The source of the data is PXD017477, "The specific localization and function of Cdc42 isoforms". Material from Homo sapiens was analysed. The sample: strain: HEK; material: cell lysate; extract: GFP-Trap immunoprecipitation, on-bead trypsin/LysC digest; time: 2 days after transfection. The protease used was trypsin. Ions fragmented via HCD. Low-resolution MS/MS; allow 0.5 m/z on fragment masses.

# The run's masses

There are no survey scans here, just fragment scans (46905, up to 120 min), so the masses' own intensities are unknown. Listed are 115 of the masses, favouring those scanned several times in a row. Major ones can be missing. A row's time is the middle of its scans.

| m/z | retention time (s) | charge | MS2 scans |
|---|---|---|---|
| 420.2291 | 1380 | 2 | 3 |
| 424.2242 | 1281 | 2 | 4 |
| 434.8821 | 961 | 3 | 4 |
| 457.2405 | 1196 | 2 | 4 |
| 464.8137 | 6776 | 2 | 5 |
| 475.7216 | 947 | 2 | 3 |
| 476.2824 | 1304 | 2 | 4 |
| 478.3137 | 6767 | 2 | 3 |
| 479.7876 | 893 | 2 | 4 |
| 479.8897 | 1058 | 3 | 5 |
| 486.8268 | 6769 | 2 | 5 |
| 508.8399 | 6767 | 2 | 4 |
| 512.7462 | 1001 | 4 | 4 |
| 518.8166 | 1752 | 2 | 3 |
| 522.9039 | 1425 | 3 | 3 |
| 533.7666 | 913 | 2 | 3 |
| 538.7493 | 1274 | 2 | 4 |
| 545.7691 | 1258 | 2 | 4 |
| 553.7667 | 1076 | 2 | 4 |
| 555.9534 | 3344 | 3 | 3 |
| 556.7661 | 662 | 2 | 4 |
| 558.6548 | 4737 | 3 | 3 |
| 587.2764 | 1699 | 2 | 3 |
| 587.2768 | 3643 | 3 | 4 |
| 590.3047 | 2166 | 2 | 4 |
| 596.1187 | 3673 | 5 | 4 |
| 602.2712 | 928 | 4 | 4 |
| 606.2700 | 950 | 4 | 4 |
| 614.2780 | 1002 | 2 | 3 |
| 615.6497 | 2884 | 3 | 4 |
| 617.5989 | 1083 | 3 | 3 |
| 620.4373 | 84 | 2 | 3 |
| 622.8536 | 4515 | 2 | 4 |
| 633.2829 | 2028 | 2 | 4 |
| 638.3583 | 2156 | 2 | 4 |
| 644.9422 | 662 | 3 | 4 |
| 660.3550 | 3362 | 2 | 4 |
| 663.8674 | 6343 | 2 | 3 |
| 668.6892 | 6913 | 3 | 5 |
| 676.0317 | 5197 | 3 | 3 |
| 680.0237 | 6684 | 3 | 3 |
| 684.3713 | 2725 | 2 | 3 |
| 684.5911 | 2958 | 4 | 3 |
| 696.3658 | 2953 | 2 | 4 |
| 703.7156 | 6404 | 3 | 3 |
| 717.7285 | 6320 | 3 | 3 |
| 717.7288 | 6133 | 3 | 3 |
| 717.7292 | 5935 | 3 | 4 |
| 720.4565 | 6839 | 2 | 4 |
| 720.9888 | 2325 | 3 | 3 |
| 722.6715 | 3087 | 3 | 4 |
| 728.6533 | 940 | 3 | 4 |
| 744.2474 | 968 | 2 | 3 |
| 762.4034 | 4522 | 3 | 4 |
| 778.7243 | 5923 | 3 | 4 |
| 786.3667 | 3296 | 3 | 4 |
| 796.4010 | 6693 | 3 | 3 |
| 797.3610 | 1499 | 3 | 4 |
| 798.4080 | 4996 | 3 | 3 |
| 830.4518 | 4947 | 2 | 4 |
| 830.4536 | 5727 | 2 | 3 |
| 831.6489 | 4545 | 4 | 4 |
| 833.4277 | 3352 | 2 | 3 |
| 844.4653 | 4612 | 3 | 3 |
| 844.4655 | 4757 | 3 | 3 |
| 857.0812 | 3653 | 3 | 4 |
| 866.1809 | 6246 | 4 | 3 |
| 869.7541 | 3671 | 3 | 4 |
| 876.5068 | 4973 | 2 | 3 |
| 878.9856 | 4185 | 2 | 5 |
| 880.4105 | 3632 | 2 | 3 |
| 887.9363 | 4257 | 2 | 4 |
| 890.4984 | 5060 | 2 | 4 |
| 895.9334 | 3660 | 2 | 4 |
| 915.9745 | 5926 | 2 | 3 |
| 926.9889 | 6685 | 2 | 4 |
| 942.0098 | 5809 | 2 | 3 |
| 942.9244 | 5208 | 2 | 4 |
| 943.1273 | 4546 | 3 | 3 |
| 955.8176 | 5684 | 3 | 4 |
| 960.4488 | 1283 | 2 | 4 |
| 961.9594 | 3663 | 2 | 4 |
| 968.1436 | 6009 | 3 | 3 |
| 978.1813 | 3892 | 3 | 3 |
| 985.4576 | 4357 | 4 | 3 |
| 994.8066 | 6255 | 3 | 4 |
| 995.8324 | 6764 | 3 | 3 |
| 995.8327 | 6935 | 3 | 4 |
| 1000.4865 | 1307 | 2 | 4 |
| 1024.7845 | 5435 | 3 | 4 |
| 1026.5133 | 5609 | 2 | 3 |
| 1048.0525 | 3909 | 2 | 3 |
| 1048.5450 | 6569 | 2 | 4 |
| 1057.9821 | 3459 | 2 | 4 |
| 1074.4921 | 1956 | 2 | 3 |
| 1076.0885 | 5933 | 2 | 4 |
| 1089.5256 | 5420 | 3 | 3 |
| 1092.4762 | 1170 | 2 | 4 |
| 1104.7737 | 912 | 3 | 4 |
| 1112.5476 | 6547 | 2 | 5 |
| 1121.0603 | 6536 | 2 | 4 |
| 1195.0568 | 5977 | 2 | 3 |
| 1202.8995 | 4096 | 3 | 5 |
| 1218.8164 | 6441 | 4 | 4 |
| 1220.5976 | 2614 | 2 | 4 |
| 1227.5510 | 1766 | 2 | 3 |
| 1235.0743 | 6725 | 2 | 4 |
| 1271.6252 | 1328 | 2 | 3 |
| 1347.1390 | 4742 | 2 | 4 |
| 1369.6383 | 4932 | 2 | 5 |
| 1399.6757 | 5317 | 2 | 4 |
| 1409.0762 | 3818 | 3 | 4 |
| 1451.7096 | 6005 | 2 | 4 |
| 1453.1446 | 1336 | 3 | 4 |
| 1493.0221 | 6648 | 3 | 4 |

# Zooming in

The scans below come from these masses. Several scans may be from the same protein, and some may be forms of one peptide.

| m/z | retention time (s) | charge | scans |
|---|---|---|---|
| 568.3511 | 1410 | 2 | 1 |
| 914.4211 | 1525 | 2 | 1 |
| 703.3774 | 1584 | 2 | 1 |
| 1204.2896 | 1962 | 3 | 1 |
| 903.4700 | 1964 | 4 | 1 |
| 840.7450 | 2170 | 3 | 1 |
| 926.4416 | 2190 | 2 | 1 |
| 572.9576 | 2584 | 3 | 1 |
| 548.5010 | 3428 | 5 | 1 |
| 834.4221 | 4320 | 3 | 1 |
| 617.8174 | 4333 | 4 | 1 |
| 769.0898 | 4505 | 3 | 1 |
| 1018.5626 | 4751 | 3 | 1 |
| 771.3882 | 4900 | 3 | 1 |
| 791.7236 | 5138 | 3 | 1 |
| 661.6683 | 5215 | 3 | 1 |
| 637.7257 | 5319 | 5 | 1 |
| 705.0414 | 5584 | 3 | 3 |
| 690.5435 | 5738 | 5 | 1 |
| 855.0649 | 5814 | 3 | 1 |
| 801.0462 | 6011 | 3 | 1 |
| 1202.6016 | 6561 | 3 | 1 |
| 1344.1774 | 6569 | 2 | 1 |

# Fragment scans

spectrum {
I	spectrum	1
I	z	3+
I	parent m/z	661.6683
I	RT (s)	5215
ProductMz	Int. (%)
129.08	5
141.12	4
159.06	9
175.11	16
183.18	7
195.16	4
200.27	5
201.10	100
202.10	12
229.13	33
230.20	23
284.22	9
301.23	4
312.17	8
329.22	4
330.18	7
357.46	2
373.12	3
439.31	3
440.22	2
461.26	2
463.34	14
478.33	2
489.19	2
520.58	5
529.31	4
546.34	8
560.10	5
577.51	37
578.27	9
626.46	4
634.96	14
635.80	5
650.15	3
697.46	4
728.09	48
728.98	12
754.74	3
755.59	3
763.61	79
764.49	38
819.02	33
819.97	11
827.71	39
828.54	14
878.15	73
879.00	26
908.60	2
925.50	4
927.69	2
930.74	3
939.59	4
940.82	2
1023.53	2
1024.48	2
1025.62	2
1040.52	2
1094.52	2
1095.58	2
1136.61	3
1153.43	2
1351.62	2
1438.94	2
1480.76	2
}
Fragment matches:
- y1 +R, 175.11
- y3 +FR, 478.33
- y6(2+) +YHV, 439.31
- y7 +Y, 1040.52
- y9(2+) +DL, 634.96
- y10(2+) +W, 728.09
- y11(2+) +A, 763.61
- y12(2+) +Q, 827.71
- y13(2+) +T, 878.15
- b2 +DL, 229.13
- b3 +T, 330.18
- b5 +QA, 529.31
- y3-NH3, 461.26
- y7-NH3, 1023.53
- y8-NH3, 1136.61
- b3-H2O, 312.17
- b8-H2O(2+), 463.34
- a2, 201.10
- y4 or y8(2+), 577.51
- W immonium, 159.06
Putative peptide: DLTQAWDLYYHVFRR
Reliability: high

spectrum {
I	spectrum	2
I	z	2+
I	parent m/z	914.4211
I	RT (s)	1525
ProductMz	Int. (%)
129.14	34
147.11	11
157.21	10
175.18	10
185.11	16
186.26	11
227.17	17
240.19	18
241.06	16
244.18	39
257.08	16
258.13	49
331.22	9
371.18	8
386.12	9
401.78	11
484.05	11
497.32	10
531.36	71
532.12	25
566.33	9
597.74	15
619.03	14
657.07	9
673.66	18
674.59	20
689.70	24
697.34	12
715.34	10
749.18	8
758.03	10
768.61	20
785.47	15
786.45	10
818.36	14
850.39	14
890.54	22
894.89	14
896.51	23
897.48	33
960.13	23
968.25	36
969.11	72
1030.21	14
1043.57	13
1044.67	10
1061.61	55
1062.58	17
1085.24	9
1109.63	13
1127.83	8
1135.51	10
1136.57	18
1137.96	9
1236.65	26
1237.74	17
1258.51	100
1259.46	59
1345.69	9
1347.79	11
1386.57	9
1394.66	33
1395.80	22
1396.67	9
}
Fragment matches:
- y1 +R, 175.18
- y10, 1258.51
- y11 +K, 1386.57
- y12(2+) +Q, 758.03
- b2 +AL, 185.11
- b8, 897.48
- b9 +A, 968.25
Putative peptide: ALEQKPDDAQYYCQR
Reliability: fairly high

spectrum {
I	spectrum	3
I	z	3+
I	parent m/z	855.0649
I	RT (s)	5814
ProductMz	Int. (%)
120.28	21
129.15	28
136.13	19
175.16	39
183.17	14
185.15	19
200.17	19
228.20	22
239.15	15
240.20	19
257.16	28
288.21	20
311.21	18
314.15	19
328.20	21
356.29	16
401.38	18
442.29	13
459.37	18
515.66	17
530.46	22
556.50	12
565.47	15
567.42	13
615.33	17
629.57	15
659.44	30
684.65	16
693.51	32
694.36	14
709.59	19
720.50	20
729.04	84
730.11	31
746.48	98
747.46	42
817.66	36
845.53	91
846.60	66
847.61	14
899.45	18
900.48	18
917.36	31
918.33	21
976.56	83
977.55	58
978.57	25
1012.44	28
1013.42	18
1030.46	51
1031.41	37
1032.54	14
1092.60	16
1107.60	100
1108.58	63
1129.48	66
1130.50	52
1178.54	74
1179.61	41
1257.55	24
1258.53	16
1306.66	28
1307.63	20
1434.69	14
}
Fragment matches:
- y1 +R, 175.16
- y2 +I, 288.21
- y3 +L, 401.38
- y4 +E, 530.46
- y5 +E, 659.44
- y6 +S, 746.48
- y7 +V, 845.53
- y8 +M, 976.56
- y9 +M, 1107.60
- y10 +A, 1178.54
- y11 +Q, 1306.66
- y12 +Q, 1434.69
- b5, 615.33
- b8 +SNT, 917.36
- b8(2+), 459.37
- b9 +L, 1030.46
- b9(2+), 515.66
- b10 +V, 1129.48
- b10(2+), 565.47
- b11 +Q, 1257.55
- b11(2+), 629.57
- b12(2+) +Q, 693.51
- b13(2+) +A, 729.04
- b2-H2O, 228.20
- b8-H2O, 899.45
- b9-H2O, 1012.44
- y6+i, 747.46
- b8+i, 918.33
- y8+i, 977.55
- b9+i, 1031.41
- y9+i, 1108.58
- b10+i, 1130.50
- y10+i, 1179.61
- b11+i, 1258.53
- y11+i, 1307.63
Putative peptide: NMCEHSNTLVQQAMMVSEELIR
Reliability: fairly high

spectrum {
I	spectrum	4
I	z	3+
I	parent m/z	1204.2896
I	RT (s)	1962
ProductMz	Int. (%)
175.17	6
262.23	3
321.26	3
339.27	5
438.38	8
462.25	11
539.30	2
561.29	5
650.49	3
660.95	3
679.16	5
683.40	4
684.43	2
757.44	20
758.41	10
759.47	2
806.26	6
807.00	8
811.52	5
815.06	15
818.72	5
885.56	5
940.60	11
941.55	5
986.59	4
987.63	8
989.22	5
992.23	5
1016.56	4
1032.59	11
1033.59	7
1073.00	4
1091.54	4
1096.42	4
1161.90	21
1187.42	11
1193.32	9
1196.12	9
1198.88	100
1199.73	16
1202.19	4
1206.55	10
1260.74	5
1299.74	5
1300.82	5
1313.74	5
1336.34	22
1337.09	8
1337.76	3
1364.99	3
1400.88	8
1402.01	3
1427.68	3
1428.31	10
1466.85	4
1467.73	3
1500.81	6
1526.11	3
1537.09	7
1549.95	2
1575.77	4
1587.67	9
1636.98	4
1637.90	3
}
Fragment matches:
- y1 +R, 175.17
- y2 +S, 262.23
- y4 +SI, 462.25
- y5 +V, 561.29
- y7 +PV, 757.44
- y8 +K, 885.56
- y9 +T, 986.59
- y12 +PSE, 1299.74
- y12(2+), 650.49
- y15 +GSG, 1500.81
- y16(2+) +Q, 815.06
- y19(2+) +TED, 987.63
- y21(2+) +GN, 1073.00
- y23(2+) +TQ, 1187.42
- y26(2+) +PSI, 1336.34
- y27(2+) +E, 1400.88
- y31(2+), 1587.67
- y32(2+) +V, 1636.98
- y34(3+) +PL, 1161.90
- b3 +KPL, 339.27
- b4 +V, 438.38
- b5 +T, 539.30
- b7 +GS, 683.40
- b8 +K, 811.52
- b9 +E, 940.60
- b14, 1466.85
- b19(2+), 992.23
- b28(2+), 1427.68
- b3-H2O, 321.26
- b24-H2O(2+), 1196.12
- y7+i, 758.41
- b9+i, 941.55
- y12+i, 1300.82
- b14+i, 1467.73
Putative peptide: KPLVTGSKEPSITQGNTEDQGSGPSETKPVVSISR
Reliability: high

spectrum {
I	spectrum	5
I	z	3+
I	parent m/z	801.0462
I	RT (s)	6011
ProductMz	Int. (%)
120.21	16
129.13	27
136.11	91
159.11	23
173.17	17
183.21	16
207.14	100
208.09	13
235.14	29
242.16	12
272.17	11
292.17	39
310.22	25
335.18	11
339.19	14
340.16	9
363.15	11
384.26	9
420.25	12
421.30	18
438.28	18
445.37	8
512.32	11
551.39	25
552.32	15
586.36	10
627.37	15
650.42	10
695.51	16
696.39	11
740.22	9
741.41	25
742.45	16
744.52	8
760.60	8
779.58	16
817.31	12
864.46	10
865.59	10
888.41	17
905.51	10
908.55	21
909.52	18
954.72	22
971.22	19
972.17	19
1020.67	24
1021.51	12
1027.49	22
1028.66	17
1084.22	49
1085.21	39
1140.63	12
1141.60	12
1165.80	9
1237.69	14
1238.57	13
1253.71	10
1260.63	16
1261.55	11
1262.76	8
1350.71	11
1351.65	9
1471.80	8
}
Fragment matches:
- y2 +YK, 310.22
- y3 +Q, 438.28
- y4 +I, 551.39
- y5 +V, 650.42
- y6 +E, 779.58
- y7 +E, 908.55
- y10 +SEL, 1237.69
- y11 +L, 1350.71
- y12(2+) +M, 741.41
- y16(2+), 954.72
- y19(2+) +GAM, 1084.22
- y20(2+) +Y, 1165.80
- b2 +AY, 235.14
- b3 +G, 292.17
- b4 +A, 363.15
- y1-H2O, 129.13
- y3-H2O, 420.25
- a2, 207.14
- a4, 335.18
- Y immonium, 136.11
- y10+i, 1238.57
- y11+i, 1351.65
Putative peptide: AYGAMVSCHMLSELEEVIQYK
Reliability: fairly high

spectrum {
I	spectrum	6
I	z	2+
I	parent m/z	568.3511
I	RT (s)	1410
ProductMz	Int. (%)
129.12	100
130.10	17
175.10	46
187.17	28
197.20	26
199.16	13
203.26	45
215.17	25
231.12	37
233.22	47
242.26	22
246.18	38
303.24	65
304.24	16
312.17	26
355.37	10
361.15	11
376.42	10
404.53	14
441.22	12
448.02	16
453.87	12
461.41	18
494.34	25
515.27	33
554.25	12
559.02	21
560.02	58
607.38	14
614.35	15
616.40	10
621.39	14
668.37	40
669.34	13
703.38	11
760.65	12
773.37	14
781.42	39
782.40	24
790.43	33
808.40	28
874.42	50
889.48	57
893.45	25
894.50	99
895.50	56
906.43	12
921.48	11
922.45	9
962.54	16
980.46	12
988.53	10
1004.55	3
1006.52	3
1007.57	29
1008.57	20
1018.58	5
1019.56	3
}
Fragment matches:
- y1 +R, 175.10
- y2 +H, 312.17
- y3 +E, 441.22
- y4 +I, 554.25
- y5 +N, 668.37
- y6 +L, 781.42
- y7 +L, 894.50
- y7(2+), 448.02
- y8 +I, 1007.57
- b2 +KI, 242.26
- b3 +L, 355.37
- y5+i, 669.34
- y6+i, 782.40
- y7+i, 895.50
- y8+i, 1008.57
Putative peptide: KILLNIEHR
Reliability: high

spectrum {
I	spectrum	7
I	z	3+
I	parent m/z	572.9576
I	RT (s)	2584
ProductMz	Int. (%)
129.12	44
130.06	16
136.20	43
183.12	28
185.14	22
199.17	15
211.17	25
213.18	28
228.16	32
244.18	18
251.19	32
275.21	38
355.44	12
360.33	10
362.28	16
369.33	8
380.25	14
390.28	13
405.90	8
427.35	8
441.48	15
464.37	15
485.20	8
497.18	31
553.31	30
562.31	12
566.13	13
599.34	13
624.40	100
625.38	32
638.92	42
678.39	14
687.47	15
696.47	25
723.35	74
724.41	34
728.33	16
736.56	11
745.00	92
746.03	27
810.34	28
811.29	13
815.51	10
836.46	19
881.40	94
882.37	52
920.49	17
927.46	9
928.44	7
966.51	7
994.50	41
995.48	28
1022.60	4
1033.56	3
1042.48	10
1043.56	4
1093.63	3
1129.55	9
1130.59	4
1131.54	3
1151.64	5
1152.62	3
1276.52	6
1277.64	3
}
Fragment matches:
- y2 +KK, 275.21
- y3 +D, 390.28
- y4 +Y, 553.31
- y5 +A, 624.40
- y6 +V, 723.35
- y7 +L, 836.46
- y9 +DA, 1022.60
- y10 +E, 1151.64
- b2 +LH, 251.19
- b3 +E, 380.25
- b6 +WED, 810.34
- b6(2+), 405.90
- b7 +A, 881.40
- b7(2+), 441.48
- b8 +L, 994.50
- b9 +V, 1093.63
- y1-H2O, 129.12
- a8, 966.51
- y6(2+) or b3-H2O, 362.28
- Y immonium, 136.20
- y5+i, 625.38
- y6+i, 724.41
- b6+i, 811.29
- b7+i, 882.37
- b8+i, 995.48
- y10+i, 1152.62
Putative peptide: LHEWEDALVAYDKK
Reliability: high

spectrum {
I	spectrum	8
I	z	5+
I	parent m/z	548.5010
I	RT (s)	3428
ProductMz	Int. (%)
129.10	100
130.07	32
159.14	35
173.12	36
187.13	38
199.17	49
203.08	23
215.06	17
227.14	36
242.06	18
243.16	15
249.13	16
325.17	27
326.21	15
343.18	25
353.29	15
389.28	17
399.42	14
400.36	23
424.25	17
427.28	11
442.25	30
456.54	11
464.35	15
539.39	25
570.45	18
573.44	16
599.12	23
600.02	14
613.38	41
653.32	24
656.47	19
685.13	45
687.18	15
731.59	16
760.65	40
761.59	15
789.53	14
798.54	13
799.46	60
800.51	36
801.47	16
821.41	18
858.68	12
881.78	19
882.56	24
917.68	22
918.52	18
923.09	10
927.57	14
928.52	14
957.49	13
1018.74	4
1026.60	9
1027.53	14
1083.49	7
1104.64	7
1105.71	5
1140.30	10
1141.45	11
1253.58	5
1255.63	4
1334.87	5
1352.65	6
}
Fragment matches:
- y3 +NKK, 389.28
- y5 +AL, 573.44
- y7 +PE, 799.46
- y7(2+), 400.36
- y8 +K, 927.57
- y8(2+), 464.35
- y9 +V, 1026.60
- y10(2+) +L, 570.45
- y11(2+) +G, 599.12
- y13(2+) +GD, 685.13
- y16(2+) +SFI, 858.68
- y19(2+) +SIH, 1027.53
- y21(2+) +PE, 1140.30
- y21(3+), 760.65
- b2 +TG, 159.14
- b21(2+), 1083.49
- y1-H2O, 129.10
- b3-H2O, 242.06
- b4-H2O, 343.18
- b5-H2O, 442.25
- b6-H2O, 539.39
- b13-H2O, 1352.65
- y12(2+) or y18(3+), 656.47
Putative peptide: TGTTVPESIHSFIGDGLVKPEALNKK
Reliability: high

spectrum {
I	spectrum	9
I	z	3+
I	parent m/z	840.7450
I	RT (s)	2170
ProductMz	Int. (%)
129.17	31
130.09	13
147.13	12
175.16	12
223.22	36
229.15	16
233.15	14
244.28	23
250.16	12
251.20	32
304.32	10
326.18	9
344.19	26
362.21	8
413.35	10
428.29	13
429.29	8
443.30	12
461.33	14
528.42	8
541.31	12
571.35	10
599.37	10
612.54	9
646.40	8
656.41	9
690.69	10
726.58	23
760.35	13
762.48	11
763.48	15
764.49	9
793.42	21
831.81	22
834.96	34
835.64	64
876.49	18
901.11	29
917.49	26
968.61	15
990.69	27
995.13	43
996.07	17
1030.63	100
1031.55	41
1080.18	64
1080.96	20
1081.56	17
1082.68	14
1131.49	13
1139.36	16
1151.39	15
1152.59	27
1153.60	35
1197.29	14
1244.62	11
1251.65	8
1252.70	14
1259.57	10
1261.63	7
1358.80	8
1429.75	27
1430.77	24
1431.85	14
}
Fragment matches:
- y1 +K, 147.13
- y2 +C, 250.16
- y3 +Y, 413.35
- y4 +K, 541.31
- y5 +D, 656.41
- y6 +H, 793.42
- y10, 1261.63
- b4, 528.42
- b7 +MEE, 917.49
- b8 +I, 1030.63
- b9 +T, 1131.49
- b10 +Q, 1259.57
- b16(2+), 990.69
- y1-H2O, 129.17
- y2-NH3, 233.15
- precursor-H2O(3+), 834.96
- b8+i, 1031.55
Putative peptide: LREEMEEITQQQLVHDKYCK
Reliability: fairly high

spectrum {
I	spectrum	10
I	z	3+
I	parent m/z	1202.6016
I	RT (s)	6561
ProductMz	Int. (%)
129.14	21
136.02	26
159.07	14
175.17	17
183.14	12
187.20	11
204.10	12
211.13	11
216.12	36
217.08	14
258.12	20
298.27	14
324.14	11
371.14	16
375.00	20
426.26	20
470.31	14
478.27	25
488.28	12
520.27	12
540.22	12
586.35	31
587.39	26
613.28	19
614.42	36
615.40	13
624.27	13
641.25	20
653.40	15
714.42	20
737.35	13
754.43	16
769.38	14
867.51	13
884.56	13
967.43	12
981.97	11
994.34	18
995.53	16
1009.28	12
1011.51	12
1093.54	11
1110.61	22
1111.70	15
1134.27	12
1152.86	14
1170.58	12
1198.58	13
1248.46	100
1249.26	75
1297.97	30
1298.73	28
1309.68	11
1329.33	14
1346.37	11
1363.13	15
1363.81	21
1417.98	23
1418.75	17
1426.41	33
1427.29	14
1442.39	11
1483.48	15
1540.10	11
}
Fragment matches:
- y4, 488.28
- y7 +YES, 867.51
- y8 +K, 995.53
- y16(3+), 653.40
- y22(2+), 1297.97
- y24(2+) +QE, 1426.41
- b2 +TN, 216.12
- b4 +FD, 478.27
- b5 +Y, 641.25
- b6 +L, 754.43
- b8 +QE, 1011.51
- y1-H2O, 129.14
- y4-H2O, 470.31
- y19-H2O(2+), 1134.27
- b5-NH3, 624.27
- b6-NH3, 737.35
- b24-H2O(2+), 1442.39
- a5, 613.28
- b9-NH3 or y9-NH3, 1093.54
- y21(2+) or b21(2+), 1248.46
- Y immonium, 136.02
Putative peptide: TNFDYLQEVPILTLDVNEDFKDKYESLVEK via the M+1 peak
Reliability: very low
Other candidates: TNFDYLQEVPILTLDVN[Deamidated]EDFKDKYESLVEK, very low; TNFDYLQ[Deamidated]EVPILTLDVNEDFKDKYESLVEK, very low

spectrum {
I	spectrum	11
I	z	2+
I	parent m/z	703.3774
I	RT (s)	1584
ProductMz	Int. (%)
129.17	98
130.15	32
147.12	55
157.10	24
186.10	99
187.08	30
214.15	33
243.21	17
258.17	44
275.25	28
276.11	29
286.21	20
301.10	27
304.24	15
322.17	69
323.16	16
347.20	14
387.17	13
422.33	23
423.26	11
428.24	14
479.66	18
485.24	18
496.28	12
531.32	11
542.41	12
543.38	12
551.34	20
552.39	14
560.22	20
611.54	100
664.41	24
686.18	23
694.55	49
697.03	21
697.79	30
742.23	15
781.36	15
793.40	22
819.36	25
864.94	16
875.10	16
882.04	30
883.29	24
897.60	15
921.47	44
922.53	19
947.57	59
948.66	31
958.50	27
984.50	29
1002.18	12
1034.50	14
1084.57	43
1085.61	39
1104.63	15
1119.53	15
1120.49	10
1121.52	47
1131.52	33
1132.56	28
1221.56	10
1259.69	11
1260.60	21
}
Fragment matches:
- y1 +K, 147.12
- y2 +Q, 275.25
- y3 +F, 422.33
- y4 +E, 551.34
- y5 +L, 664.41
- y6 +E, 793.40
- y7 +K, 921.47
- y8 +Y, 1084.57
- y9 +H, 1221.56
- y9(2+), 611.54
- b3 +ALH, 322.17
- b4 +Y, 485.24
- b6 +KE, 742.23
- b7(2+) +L, 428.24
- b8 +E, 984.50
- b9 +F, 1131.52
- b10 +Q, 1259.69
- y1-H2O, 129.17
- y2-NH3, 258.17
- b3-H2O, 304.24
- a2, 157.10
- precursor-H2O(2+), 694.55
- y7+i, 922.53
- b9+i, 1132.56
Putative peptide: ALHYKELEFQK
Reliability: high

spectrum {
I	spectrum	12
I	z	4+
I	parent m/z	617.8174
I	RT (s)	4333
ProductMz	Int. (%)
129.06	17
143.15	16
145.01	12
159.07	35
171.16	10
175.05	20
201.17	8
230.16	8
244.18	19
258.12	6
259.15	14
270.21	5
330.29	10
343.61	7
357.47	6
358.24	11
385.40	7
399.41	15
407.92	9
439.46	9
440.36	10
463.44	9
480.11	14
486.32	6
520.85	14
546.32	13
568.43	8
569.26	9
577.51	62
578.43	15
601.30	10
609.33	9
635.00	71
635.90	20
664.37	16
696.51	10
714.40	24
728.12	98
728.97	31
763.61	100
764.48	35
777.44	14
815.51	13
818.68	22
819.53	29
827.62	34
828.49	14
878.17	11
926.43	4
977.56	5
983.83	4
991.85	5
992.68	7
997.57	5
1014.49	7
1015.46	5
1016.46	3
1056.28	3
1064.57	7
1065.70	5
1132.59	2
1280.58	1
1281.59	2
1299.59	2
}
Against scan 1, the neutral mass is about 485.26 Da heavier. The peaks in common include scan 1's y1, y6(2+), y9(2+), y10(2+), y11(2+) and y12(2+). Moved by the same mass: scan 1's b3 to 815.51 (b8 here), b5 to 1014.49 (b10 here).
Fragment matches:
- y1 +R, 175.05
- y4 +VFR, 577.51
- y6(2+) +YH, 439.46
- y7(2+) +Y, 520.85
- y9(2+) +DL, 635.00
- y10(2+) +W, 728.12
- y11(2+) +A, 763.61
- y12(2+) +Q, 827.62
- y15(2+) +DLT, 991.85
- y16(2+) +K, 1056.28
- b2 +SG, 145.01
- b3 +N, 259.15
- b4 +V, 358.24
- b5 +K, 486.32
- b6 +D, 601.30
- b8 +LT, 815.51
- b10 +QA, 1014.49
- b17(3+), 664.37
- y12-H2O(2+), 818.68
- b9-NH3, 926.43
- b10-NH3, 997.57
- a4, 330.29
- y5-H2O or b7-H2O, 696.51
- y5 or b7, 714.40
- y13(2+) or b15(2+), 878.17
- W immonium, 159.07
- y4+i, 578.43
- b10+i, 1015.46
Putative peptide: SGNVKDLTQAWDLYYHVFRR
Reliability: high

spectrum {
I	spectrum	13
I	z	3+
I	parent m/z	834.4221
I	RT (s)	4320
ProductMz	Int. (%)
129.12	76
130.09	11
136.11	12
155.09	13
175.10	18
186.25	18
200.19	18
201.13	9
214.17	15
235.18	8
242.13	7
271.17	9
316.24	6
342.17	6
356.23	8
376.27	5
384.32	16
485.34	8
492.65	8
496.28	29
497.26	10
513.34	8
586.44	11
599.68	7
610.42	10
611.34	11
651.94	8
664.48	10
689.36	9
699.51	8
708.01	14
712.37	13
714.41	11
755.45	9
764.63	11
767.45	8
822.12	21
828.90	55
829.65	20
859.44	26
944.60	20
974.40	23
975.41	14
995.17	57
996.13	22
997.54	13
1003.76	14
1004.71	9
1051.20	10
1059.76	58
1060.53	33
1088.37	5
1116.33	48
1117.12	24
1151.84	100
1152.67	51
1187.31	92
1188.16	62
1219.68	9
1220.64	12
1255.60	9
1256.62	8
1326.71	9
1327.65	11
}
Fragment matches:
- y1 +R, 175.10
- y4 +YAS, 496.28
- y5 +D, 611.34
- y6 +T, 712.37
- y7 +F, 859.44
- y8 +D, 974.40
- y16(2+), 944.60
- y17(2+) +T, 995.17
- y18(2+) +E, 1059.76
- y19(2+) +L, 1116.33
- y20(2+) +A, 1151.84
- y21(2+) +A, 1187.31
- b2 +KA, 200.19
- b3 +A, 271.17
- b4 +L, 384.32
- b5 +E, 513.34
- b11(2+), 599.68
- b12 +E, 1327.65
- b12(2+), 664.48
- b13(2+) +S, 708.01
- b14(2+) +L, 764.63
- b15(2+) +D, 822.12
- b18(2+) +FTD, 1003.76
- y3-NH3, 316.24
- b14-H2O(2+), 755.45
- a5, 485.34
- a6, 586.44
- Y immonium, 136.11
- y4+i, 497.26
- y8+i, 975.41
Putative peptide: KAALETVDRLTESLDFTDYASR
Reliability: high

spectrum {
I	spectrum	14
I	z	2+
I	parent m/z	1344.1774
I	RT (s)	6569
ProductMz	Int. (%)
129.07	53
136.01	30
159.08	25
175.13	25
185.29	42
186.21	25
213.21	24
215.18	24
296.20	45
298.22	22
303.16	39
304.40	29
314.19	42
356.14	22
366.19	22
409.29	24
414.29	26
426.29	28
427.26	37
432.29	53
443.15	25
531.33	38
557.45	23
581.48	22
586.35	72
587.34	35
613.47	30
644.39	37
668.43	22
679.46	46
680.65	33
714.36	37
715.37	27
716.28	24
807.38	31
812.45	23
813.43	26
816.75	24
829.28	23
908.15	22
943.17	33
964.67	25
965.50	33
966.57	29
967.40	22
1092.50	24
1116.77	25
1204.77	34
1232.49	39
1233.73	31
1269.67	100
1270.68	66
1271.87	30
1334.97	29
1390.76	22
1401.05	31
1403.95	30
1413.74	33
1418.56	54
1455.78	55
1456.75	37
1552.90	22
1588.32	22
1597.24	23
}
Fragment matches:
- y3 +GVK, 303.16
- y4 +E, 432.29
- y5 +V, 531.33
- y6 +L, 644.39
- y12, 1269.67
- y13 +W, 1455.78
- y17(2+), 964.67
- b2 +VL, 213.21
- b3 +T, 314.19
- b4 +L, 427.26
- b5 +W, 613.47
- b10, 1232.49
- b11 +W, 1418.56
- y1-H2O, 129.07
- y4-H2O, 414.29
- b3-H2O, 296.20
- b4-H2O, 409.29
- a2, 185.29
- precursor-H2O(2+), 1334.97
- Y immonium, 136.01
- W immonium, 159.08
- y12+i, 1270.68
- y13+i, 1456.75
Putative peptide: VLTLWFDYGHWPDVNEALVEGVK
Reliability: high

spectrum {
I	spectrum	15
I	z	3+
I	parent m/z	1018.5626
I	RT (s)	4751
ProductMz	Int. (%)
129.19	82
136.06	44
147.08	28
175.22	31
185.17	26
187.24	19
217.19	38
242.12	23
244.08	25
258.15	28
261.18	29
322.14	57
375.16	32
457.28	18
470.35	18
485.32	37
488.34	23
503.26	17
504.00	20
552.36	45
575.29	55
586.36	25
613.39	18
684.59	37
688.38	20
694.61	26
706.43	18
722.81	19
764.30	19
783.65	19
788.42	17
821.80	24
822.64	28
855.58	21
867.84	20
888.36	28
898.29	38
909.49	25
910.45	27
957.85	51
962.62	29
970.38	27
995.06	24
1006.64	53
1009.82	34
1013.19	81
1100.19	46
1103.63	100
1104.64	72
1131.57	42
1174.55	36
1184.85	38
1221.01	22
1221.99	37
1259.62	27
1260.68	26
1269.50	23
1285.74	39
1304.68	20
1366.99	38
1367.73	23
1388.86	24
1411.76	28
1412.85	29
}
Compared with scan 11, this peptide measures about 1647.93 Da heavier. Shared peaks include scan 11's b3, b4, b9, b10 and y1.
Fragment matches:
- y1 +K, 147.08
- y2 +N, 261.18
- y3 +N, 375.16
- y4 +I, 488.34
- y5 +S, 575.29
- y6 +I, 688.38
- y8 +SL, 888.36
- y13, 1411.76
- y13(2+), 706.43
- y17(2+), 898.29
- y20(2+) +EFQ, 1100.19
- y22(2+) +EL, 1221.01
- y24(2+) +YK, 1366.99
- y26(3+) +LH, 995.06
- b2 +AL, 185.17
- b3 +H, 322.14
- b4 +Y, 485.32
- b5 +K, 613.39
- b7 +EL, 855.58
- b9 +EF, 1131.57
- b10 +Q, 1259.62
- b11(2+) +K, 694.61
- y2-NH3, 244.08
- y4-H2O, 470.35
- b12(2+) or b19(3+), 722.81
- Y immonium, 136.06
- b10+i, 1260.68
- y13+i, 1412.85
Putative peptide: ALHYKELEFQKGPTPAILESLISINNK
Reliability: high

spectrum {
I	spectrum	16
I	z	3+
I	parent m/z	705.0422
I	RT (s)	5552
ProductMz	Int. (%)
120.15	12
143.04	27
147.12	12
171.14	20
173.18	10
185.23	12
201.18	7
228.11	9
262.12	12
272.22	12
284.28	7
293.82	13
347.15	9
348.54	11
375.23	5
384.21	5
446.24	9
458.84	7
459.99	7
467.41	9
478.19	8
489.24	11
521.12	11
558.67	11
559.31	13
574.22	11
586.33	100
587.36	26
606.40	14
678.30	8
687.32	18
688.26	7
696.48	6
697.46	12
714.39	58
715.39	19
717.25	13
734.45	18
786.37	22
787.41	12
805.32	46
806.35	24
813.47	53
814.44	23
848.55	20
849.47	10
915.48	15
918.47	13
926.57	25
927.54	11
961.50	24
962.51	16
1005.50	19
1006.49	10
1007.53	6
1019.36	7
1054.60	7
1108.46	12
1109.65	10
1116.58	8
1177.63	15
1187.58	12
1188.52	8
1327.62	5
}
Fragment matches:
- y1 +K, 147.12
- y2 +D, 262.12
- y3 +I, 375.23
- y4 +C, 478.19
- y5 +Q, 606.40
- y6 +Q, 734.45
- y7 +A, 805.32
- y8 +L, 918.47
- y9 +S, 1005.50
- y16(2+), 915.48
- b2 +AV, 171.14
- b3 +L, 284.28
- b8, 848.55
- b9 +L, 961.50
- b10 +F, 1108.46
- b17(2+), 926.57
- y6-NH3, 717.25
- b11-H2O, 1177.63
- a2, 143.04
- F immonium, 120.15
- y7+i, 806.35
- b8+i, 849.47
- b9+i, 962.51
- y9+i, 1006.49
- b10+i, 1109.65
Putative peptide: AVLALHQDLFSLAQQCIDK
Reliability: fairly high

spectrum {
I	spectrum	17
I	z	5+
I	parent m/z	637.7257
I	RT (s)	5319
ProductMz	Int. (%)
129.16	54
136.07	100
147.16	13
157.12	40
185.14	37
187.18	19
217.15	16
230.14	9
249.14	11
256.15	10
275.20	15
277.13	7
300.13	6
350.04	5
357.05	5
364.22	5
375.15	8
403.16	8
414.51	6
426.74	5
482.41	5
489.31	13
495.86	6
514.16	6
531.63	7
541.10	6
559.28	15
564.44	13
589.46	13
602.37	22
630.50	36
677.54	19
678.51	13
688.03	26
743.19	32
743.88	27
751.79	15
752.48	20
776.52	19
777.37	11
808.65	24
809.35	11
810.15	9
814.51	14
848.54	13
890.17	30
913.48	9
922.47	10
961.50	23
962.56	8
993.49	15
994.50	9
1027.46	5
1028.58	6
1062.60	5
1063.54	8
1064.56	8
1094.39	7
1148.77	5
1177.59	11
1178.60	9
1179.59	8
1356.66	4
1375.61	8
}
Fragment matches:
- y1 +K, 147.16
- y2 +K, 275.20
- y5 +SCV, 564.44
- y6 +L, 677.54
- y7 +V, 776.52
- y8 +H, 913.48
- y9 +N, 1027.46
- y11(2+) +TM, 630.50
- y12(2+) +D, 688.03
- y14(2+) +LQ, 808.65
- y15(2+) +Y, 890.17
- b2 +LA, 185.14
- b3 +A, 256.15
- b4 +F, 403.16
- b5 +R, 559.28
- b7 +PS, 743.19
- b8 +A, 814.51
- b9 +F, 961.50
- b10 +T, 1062.60
- b11 +D, 1177.59
- b11(2+), 589.46
- y1-H2O, 129.16
- y12-H2O, 1356.66
- a2, 157.12
- Y immonium, 136.07
- y7+i, 777.37
- b9+i, 962.56
- b11+i, 1178.60
Putative peptide: LAAFRPSAFTDTQYLQDTMNHVLSCVKK
Reliability: fairly high

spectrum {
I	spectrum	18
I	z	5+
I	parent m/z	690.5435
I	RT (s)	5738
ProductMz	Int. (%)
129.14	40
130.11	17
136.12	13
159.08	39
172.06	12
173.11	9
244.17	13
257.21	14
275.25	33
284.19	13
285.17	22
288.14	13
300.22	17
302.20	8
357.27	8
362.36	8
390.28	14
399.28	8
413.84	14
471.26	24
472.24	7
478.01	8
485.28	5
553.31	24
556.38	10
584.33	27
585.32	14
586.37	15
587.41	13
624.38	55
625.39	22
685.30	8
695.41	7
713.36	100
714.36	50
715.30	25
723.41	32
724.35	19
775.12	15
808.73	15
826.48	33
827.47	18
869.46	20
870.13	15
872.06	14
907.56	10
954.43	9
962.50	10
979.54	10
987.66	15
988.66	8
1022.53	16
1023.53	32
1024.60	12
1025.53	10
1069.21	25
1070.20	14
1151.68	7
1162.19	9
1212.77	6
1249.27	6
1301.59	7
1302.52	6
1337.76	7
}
Compared with scan 7, the neutral mass is about 1731.83 Da heavier. Recurring here: scan 7's y2, y3, y4, y5, y6, y9 and y10.
Fragment matches:
- y2 +KK, 275.25
- y3 +D, 390.28
- y4 +Y, 553.31
- y5 +A, 624.38
- y6 +V, 723.41
- y6(2+), 362.36
- y8 +AL, 907.56
- y9 +D, 1022.53
- y10 +E, 1151.68
- y11 +W, 1337.76
- y16(2+), 987.66
- y17(2+) +Y, 1069.21
- y18(2+) +W, 1162.19
- y18(3+), 775.12
- y19(2+) +T, 1212.77
- b2 +HF, 285.17
- b4 +GE, 471.26
- b5 +L, 584.33
- b6 +E, 713.36
- b6(2+), 357.27
- b7 +I, 826.48
- b7(2+), 413.84
- b8 +Q, 954.43
- b8(2+), 478.01
- b21(3+), 872.06
- y1-H2O, 129.14
- b6-H2O, 695.41
- a6, 685.30
- a2 or y2-H2O, 257.21
- Y immonium, 136.12
- W immonium, 159.08
- b4+i, 472.24
- y5+i, 625.39
- b6+i, 714.36
- y6+i, 724.35
- b7+i, 827.47
Putative peptide: HFGELEIQATWYEKLHEWEDALVAYDKK
Reliability: high

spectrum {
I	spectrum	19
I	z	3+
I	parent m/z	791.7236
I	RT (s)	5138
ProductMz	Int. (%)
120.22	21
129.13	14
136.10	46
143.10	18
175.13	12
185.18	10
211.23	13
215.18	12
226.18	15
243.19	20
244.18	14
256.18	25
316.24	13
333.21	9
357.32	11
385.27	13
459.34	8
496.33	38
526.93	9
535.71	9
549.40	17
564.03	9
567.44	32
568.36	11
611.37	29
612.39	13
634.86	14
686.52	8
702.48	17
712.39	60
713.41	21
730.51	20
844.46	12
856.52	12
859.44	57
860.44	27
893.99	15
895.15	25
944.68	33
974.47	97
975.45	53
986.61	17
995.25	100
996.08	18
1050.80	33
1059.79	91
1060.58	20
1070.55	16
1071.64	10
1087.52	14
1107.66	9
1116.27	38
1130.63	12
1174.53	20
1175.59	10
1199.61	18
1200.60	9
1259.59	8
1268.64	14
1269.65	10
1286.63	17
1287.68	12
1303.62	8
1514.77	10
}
Against scan 13, the neutral mass is about 128.10 Da lighter. Recurring here: scan 13's y5, y6, y7, y8, y16(2+), y17(2+), y18(2+) and y19(2+). Shifted by that mass, divided by the ion's charge: that scan's b3 to 143.10 (b2 here), b4 to 256.18 (b3 here), b5 to 385.27 (b4 here), b11(2+) to 535.71 (b10(2+) here), b12 to 1199.61 (b11 here).
Fragment matches:
- y1 +R, 175.13
- y3 +AS, 333.21
- y4 +Y, 496.33
- y5 +D, 611.37
- y6 +T, 712.39
- y7 +F, 859.44
- y8 +D, 974.47
- y9 +L, 1087.52
- y10 +S, 1174.53
- y11 +E, 1303.62
- y15(2+), 895.15
- y16(2+) +V, 944.68
- y17(2+) +T, 995.25
- y18(2+) +E, 1059.79
- y19(2+) +L, 1116.27
- b2 +AA, 143.10
- b3 +L, 256.18
- b4 +E, 385.27
- b8, 856.52
- b10(2+) +LT, 535.71
- b11 +E, 1199.61
- b14 +SLD, 1514.77
- y3-NH3, 316.24
- b6-H2O, 567.44
- b10-H2O(2+), 526.93
- b12-H2O, 1268.64
- b12-H2O(2+), 634.86
- b10 or y9-NH3, 1070.55
- b12 or y11-NH3, 1286.63
- F immonium, 120.22
- Y immonium, 136.10
- b6-H2O+i, 568.36
- y5+i, 612.39
- y6+i, 713.41
- y7+i, 860.44
- y8+i, 975.45
- y10+i, 1175.59
- b11+i, 1200.60
- b12-H2O+i, 1269.65
Putative peptide: AALETVDRLTESLDFTDYASR
Reliability: high

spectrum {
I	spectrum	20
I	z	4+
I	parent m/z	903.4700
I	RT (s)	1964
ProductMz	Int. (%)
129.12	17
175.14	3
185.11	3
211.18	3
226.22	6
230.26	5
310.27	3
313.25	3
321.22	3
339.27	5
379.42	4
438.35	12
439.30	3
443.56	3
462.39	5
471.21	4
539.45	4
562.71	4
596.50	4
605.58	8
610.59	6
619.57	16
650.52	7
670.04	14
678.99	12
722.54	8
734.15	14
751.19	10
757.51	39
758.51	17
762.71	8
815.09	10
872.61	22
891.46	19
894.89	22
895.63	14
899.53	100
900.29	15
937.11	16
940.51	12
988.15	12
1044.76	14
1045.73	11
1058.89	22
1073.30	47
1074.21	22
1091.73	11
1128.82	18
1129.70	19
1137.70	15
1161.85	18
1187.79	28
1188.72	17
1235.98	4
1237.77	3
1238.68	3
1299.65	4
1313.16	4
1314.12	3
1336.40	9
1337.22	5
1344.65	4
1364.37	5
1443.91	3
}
The same neutral mass as scan 4, at another charge and at about the same time. The peaks in common include that scan's y7, y12, y12(2+), y16(2+), y21(2+), y23(2+), y26(2+) and y34(3+).
Fragment matches:
- y1 +R, 175.14
- y4 +SIS, 462.39
- y7 +PVV, 757.51
- y7(2+), 379.42
- y8(2+) +K, 443.56
- y12, 1299.65
- y12(2+), 650.52
- y13(2+) +G, 678.99
- y14 +S, 1443.91
- y14(2+), 722.54
- y15(2+) +G, 751.19
- y16(2+) +Q, 815.09
- y17(2+) +D, 872.61
- y18(2+) +E, 937.11
- y20(2+) +NT, 1044.76
- y21(2+) +G, 1073.30
- y23(2+) +TQ, 1187.79
- y26(2+) +PSI, 1336.40
- y26(3+), 891.46
- y31(3+), 1058.89
- y32(3+) +V, 1091.73
- y34(3+) +PL, 1161.85
- b2 +KP, 226.22
- b3 +L, 339.27
- b4 +V, 438.35
- b5 +T, 539.45
- b6 +G, 596.50
- b9 +SKE, 940.51
- b12 +PSI, 1237.77
- b12(2+), 619.57
- b13(2+) +T, 670.04
- b14(2+) +Q, 734.15
- b15(2+) +G, 762.71
- b26(2+), 1313.16
- b3-H2O, 321.22
- b4+i, 439.30
- y7+i, 758.51
Putative peptide: KPLVTGSKEPSITQGNTEDQGSGPSETKPVVSISR
Reliability: high

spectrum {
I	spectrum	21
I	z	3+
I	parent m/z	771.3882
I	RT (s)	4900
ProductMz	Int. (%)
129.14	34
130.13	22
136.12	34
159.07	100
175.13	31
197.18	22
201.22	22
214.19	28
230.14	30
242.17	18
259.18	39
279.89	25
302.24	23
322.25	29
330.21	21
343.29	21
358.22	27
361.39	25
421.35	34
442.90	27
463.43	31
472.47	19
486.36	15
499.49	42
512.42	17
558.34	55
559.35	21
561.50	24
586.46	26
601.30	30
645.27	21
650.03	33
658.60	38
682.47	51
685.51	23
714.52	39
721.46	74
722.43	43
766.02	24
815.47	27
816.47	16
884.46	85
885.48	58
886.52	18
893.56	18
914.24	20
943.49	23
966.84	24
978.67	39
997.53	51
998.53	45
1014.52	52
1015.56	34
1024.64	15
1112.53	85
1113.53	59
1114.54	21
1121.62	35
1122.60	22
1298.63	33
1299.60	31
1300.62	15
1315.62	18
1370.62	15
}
Against scan 12, this peptide measures about 156.10 Da lighter. Recurring here: that scan's b3, b4, b5, b6, b8, b10 and y1. Shifted by that mass, divided by the ion's charge: scan 12's y4 to 421.35 (y3 here), y6(2+) to 361.39 (y5(2+) here), y7(2+) to 442.90 (y6(2+) here), y10(2+) to 650.03 (y9(2+) here), y11(2+) to 685.51 (y10(2+) here).
Fragment matches:
- y1 +R, 175.13
- y2 +F, 322.25
- y3 +V, 421.35
- y4 +H, 558.34
- y4(2+), 279.89
- y5 +Y, 721.46
- y5(2+), 361.39
- y6 +Y, 884.46
- y6(2+), 442.90
- y7 +L, 997.53
- y8 +D, 1112.53
- y9 +W, 1298.63
- y9(2+), 650.03
- y10(2+) +A, 685.51
- y14(2+), 914.24
- b3 +SGN, 259.18
- b4 +V, 358.22
- b5 +K, 486.36
- b6 +D, 601.30
- b7 +L, 714.52
- b8 +T, 815.47
- b9 +Q, 943.49
- b9(2+), 472.47
- b10 +A, 1014.52
- b12 +WD, 1315.62
- b12(2+), 658.60
- b3-NH3, 242.17
- b9-H2O(2+), 463.43
- a4, 330.21
- Y immonium, 136.12
- W immonium, 159.07
- y4+i, 559.35
- y5+i, 722.43
- b8+i, 816.47
- y6+i, 885.48
- b10+i, 1015.56
- y8+i, 1113.53
- y9+i, 1299.60
Putative peptide: SGNVKDLTQAWDLYYHVFR
Reliability: high

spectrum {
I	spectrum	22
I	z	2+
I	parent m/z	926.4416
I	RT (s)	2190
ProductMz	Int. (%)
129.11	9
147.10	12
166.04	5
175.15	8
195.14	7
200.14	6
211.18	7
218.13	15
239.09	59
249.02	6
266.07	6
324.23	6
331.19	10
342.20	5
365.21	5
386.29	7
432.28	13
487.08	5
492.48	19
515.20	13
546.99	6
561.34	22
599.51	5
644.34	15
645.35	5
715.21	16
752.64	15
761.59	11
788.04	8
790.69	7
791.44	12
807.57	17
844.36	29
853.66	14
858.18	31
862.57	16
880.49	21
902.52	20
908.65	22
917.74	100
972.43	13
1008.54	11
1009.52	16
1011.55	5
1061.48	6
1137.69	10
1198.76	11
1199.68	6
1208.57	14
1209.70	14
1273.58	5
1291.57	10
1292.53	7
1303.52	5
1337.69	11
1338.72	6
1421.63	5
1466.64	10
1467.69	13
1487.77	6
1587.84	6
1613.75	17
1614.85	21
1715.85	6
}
Fragment matches:
- y1 +K, 147.10
- y2 +A, 218.13
- y3 +L, 331.19
- y4 +T, 432.28
- y5 +E, 561.34
- y8 +GFD, 880.49
- y9 +K, 1008.54
- y10 +E, 1137.69
- y11 +A, 1208.57
- y12 +E, 1337.69
- y13 +E, 1466.64
- y14 +F, 1613.75
- y14(2+), 807.57
- y15(2+) +T, 858.18
- b2 +HT, 239.09
- b3 +F, 386.29
- b4 +E, 515.20
- b5 +E, 644.34
- b6 +A, 715.21
- b7 +E, 844.36
- b8 +K, 972.43
- b11 +GFD, 1291.57
- b13(2+) +ET, 761.59
- b15(2+) +LA, 853.66
- y1-H2O, 129.11
- y2-H2O, 200.14
- b9-H2O, 1011.55
- b11-H2O, 1273.58
- a2, 211.18
- precursor-H2O(2+), 917.74
- b5+i, 645.35
- b11+i, 1292.53
- y12+i, 1338.72
- y14+i, 1614.85
Putative peptide: HTFEEAEKGFDETLAK
Reliability: high

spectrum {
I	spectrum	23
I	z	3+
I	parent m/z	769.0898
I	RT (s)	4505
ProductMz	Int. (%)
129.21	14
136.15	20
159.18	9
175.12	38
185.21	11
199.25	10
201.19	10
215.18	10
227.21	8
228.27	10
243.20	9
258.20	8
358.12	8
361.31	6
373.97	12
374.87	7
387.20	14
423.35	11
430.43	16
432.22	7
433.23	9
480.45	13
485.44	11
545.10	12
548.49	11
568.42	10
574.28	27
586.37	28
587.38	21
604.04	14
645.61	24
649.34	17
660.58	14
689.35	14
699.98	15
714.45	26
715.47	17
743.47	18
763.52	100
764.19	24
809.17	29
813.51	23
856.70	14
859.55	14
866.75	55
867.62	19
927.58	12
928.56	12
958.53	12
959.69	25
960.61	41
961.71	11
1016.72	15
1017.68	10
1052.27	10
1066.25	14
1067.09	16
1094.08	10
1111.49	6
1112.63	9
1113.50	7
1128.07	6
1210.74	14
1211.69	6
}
Fragment matches:
- y1 +R, 175.12
- y3 +LV, 387.20
- y6 +LNE, 743.47
- y7 +I, 856.70
- y8(2+) +L, 485.44
- y11 +GAL, 1210.74
- y14(2+) +RIH, 809.17
- y15(2+) +D, 866.75
- b5, 574.28
- b6 +D, 689.35
- b7(2+) +R, 423.35
- b8 +I, 958.53
- b9(2+) +H, 548.49
- b18(2+), 1016.72
- b19(2+) +V, 1066.25
- precursor-H2O(3+), 763.52
- y11+i, 1211.69
Putative peptide: GMNRDDRIHGALLILNELVR
Reliability: high

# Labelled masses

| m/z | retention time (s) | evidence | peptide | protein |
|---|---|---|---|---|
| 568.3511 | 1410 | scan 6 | KILLNIEHR | MTOR |
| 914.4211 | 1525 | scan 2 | ALEQKPDDAQYYCQR | SUGT1 |
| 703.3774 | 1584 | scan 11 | ALHYKELEFQK | MTOR |
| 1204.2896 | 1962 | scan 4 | KPLVTGSKEPSITQGNTEDQGSGPSETKPVVSISR | COG2 |
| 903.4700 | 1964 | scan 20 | KPLVTGSKEPSITQGNTEDQGSGPSETKPVVSISR | COG2 |
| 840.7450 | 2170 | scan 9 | LREEMEEITQQQLVHDKYCK | MTOR |
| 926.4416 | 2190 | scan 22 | HTFEEAEKGFDETLAK | MTOR |
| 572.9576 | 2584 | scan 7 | LHEWEDALVAYDKK | MTOR |
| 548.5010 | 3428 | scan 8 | TGTTVPESIHSFIGDGLVKPEALNKK | MTOR |
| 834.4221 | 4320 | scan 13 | KAALETVDRLTESLDFTDYASR | MTOR |
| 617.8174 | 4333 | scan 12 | SGNVKDLTQAWDLYYHVFRR | MTOR |
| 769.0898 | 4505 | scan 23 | GMNRDDRIHGALLILNELVR | MTOR |
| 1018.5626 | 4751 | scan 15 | ALHYKELEFQKGPTPAILESLISINNK | MTOR |
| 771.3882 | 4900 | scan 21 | SGNVKDLTQAWDLYYHVFR | MTOR |
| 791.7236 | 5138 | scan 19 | AALETVDRLTESLDFTDYASR | MTOR |
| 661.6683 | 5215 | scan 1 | DLTQAWDLYYHVFRR | MTOR |
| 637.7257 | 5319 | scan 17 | LAAFRPSAFTDTQYLQDTMNHVLSCVKK | MTOR |
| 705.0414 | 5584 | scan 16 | AVLALHQDLFSLAQQCIDK | MTOR |
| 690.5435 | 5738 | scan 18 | HFGELEIQATWYEKLHEWEDALVAYDKK | MTOR |
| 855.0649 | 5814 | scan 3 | NMCEHSNTLVQQAMMVSEELIR | MTOR |
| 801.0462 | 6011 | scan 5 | AYGAMVSCHMLSELEEVIQYK | MTOR |
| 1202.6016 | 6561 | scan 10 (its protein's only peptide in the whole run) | TNFDYLQEVPILTLDVNEDFKDKYESLVEK via the M+1 peak (only a guess) | DCK, if the peptide is right (rests on one peptide) |
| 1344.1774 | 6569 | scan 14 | VLTLWFDYGHWPDVNEALVEGVK | MTOR |

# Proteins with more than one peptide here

- Scans 1, 3, 5, 6, 7, 8, 9, 11, 12, 13, 14, 15, 16, 17, 18, 19, 21, 22 and 23: 19 peptides of Serine/threonine-protein kinase mTOR (MTOR, P42345). These scans cover residues 236-251, 254-273, 282-301, 399-426, 1133-1154, 1396-1422, 1439-1466, 1548-1566, 1586-1606, 1906-1928, 1997-2018, 2091-2110, 2258-2266 and 2471-2496 of its 2549 residues.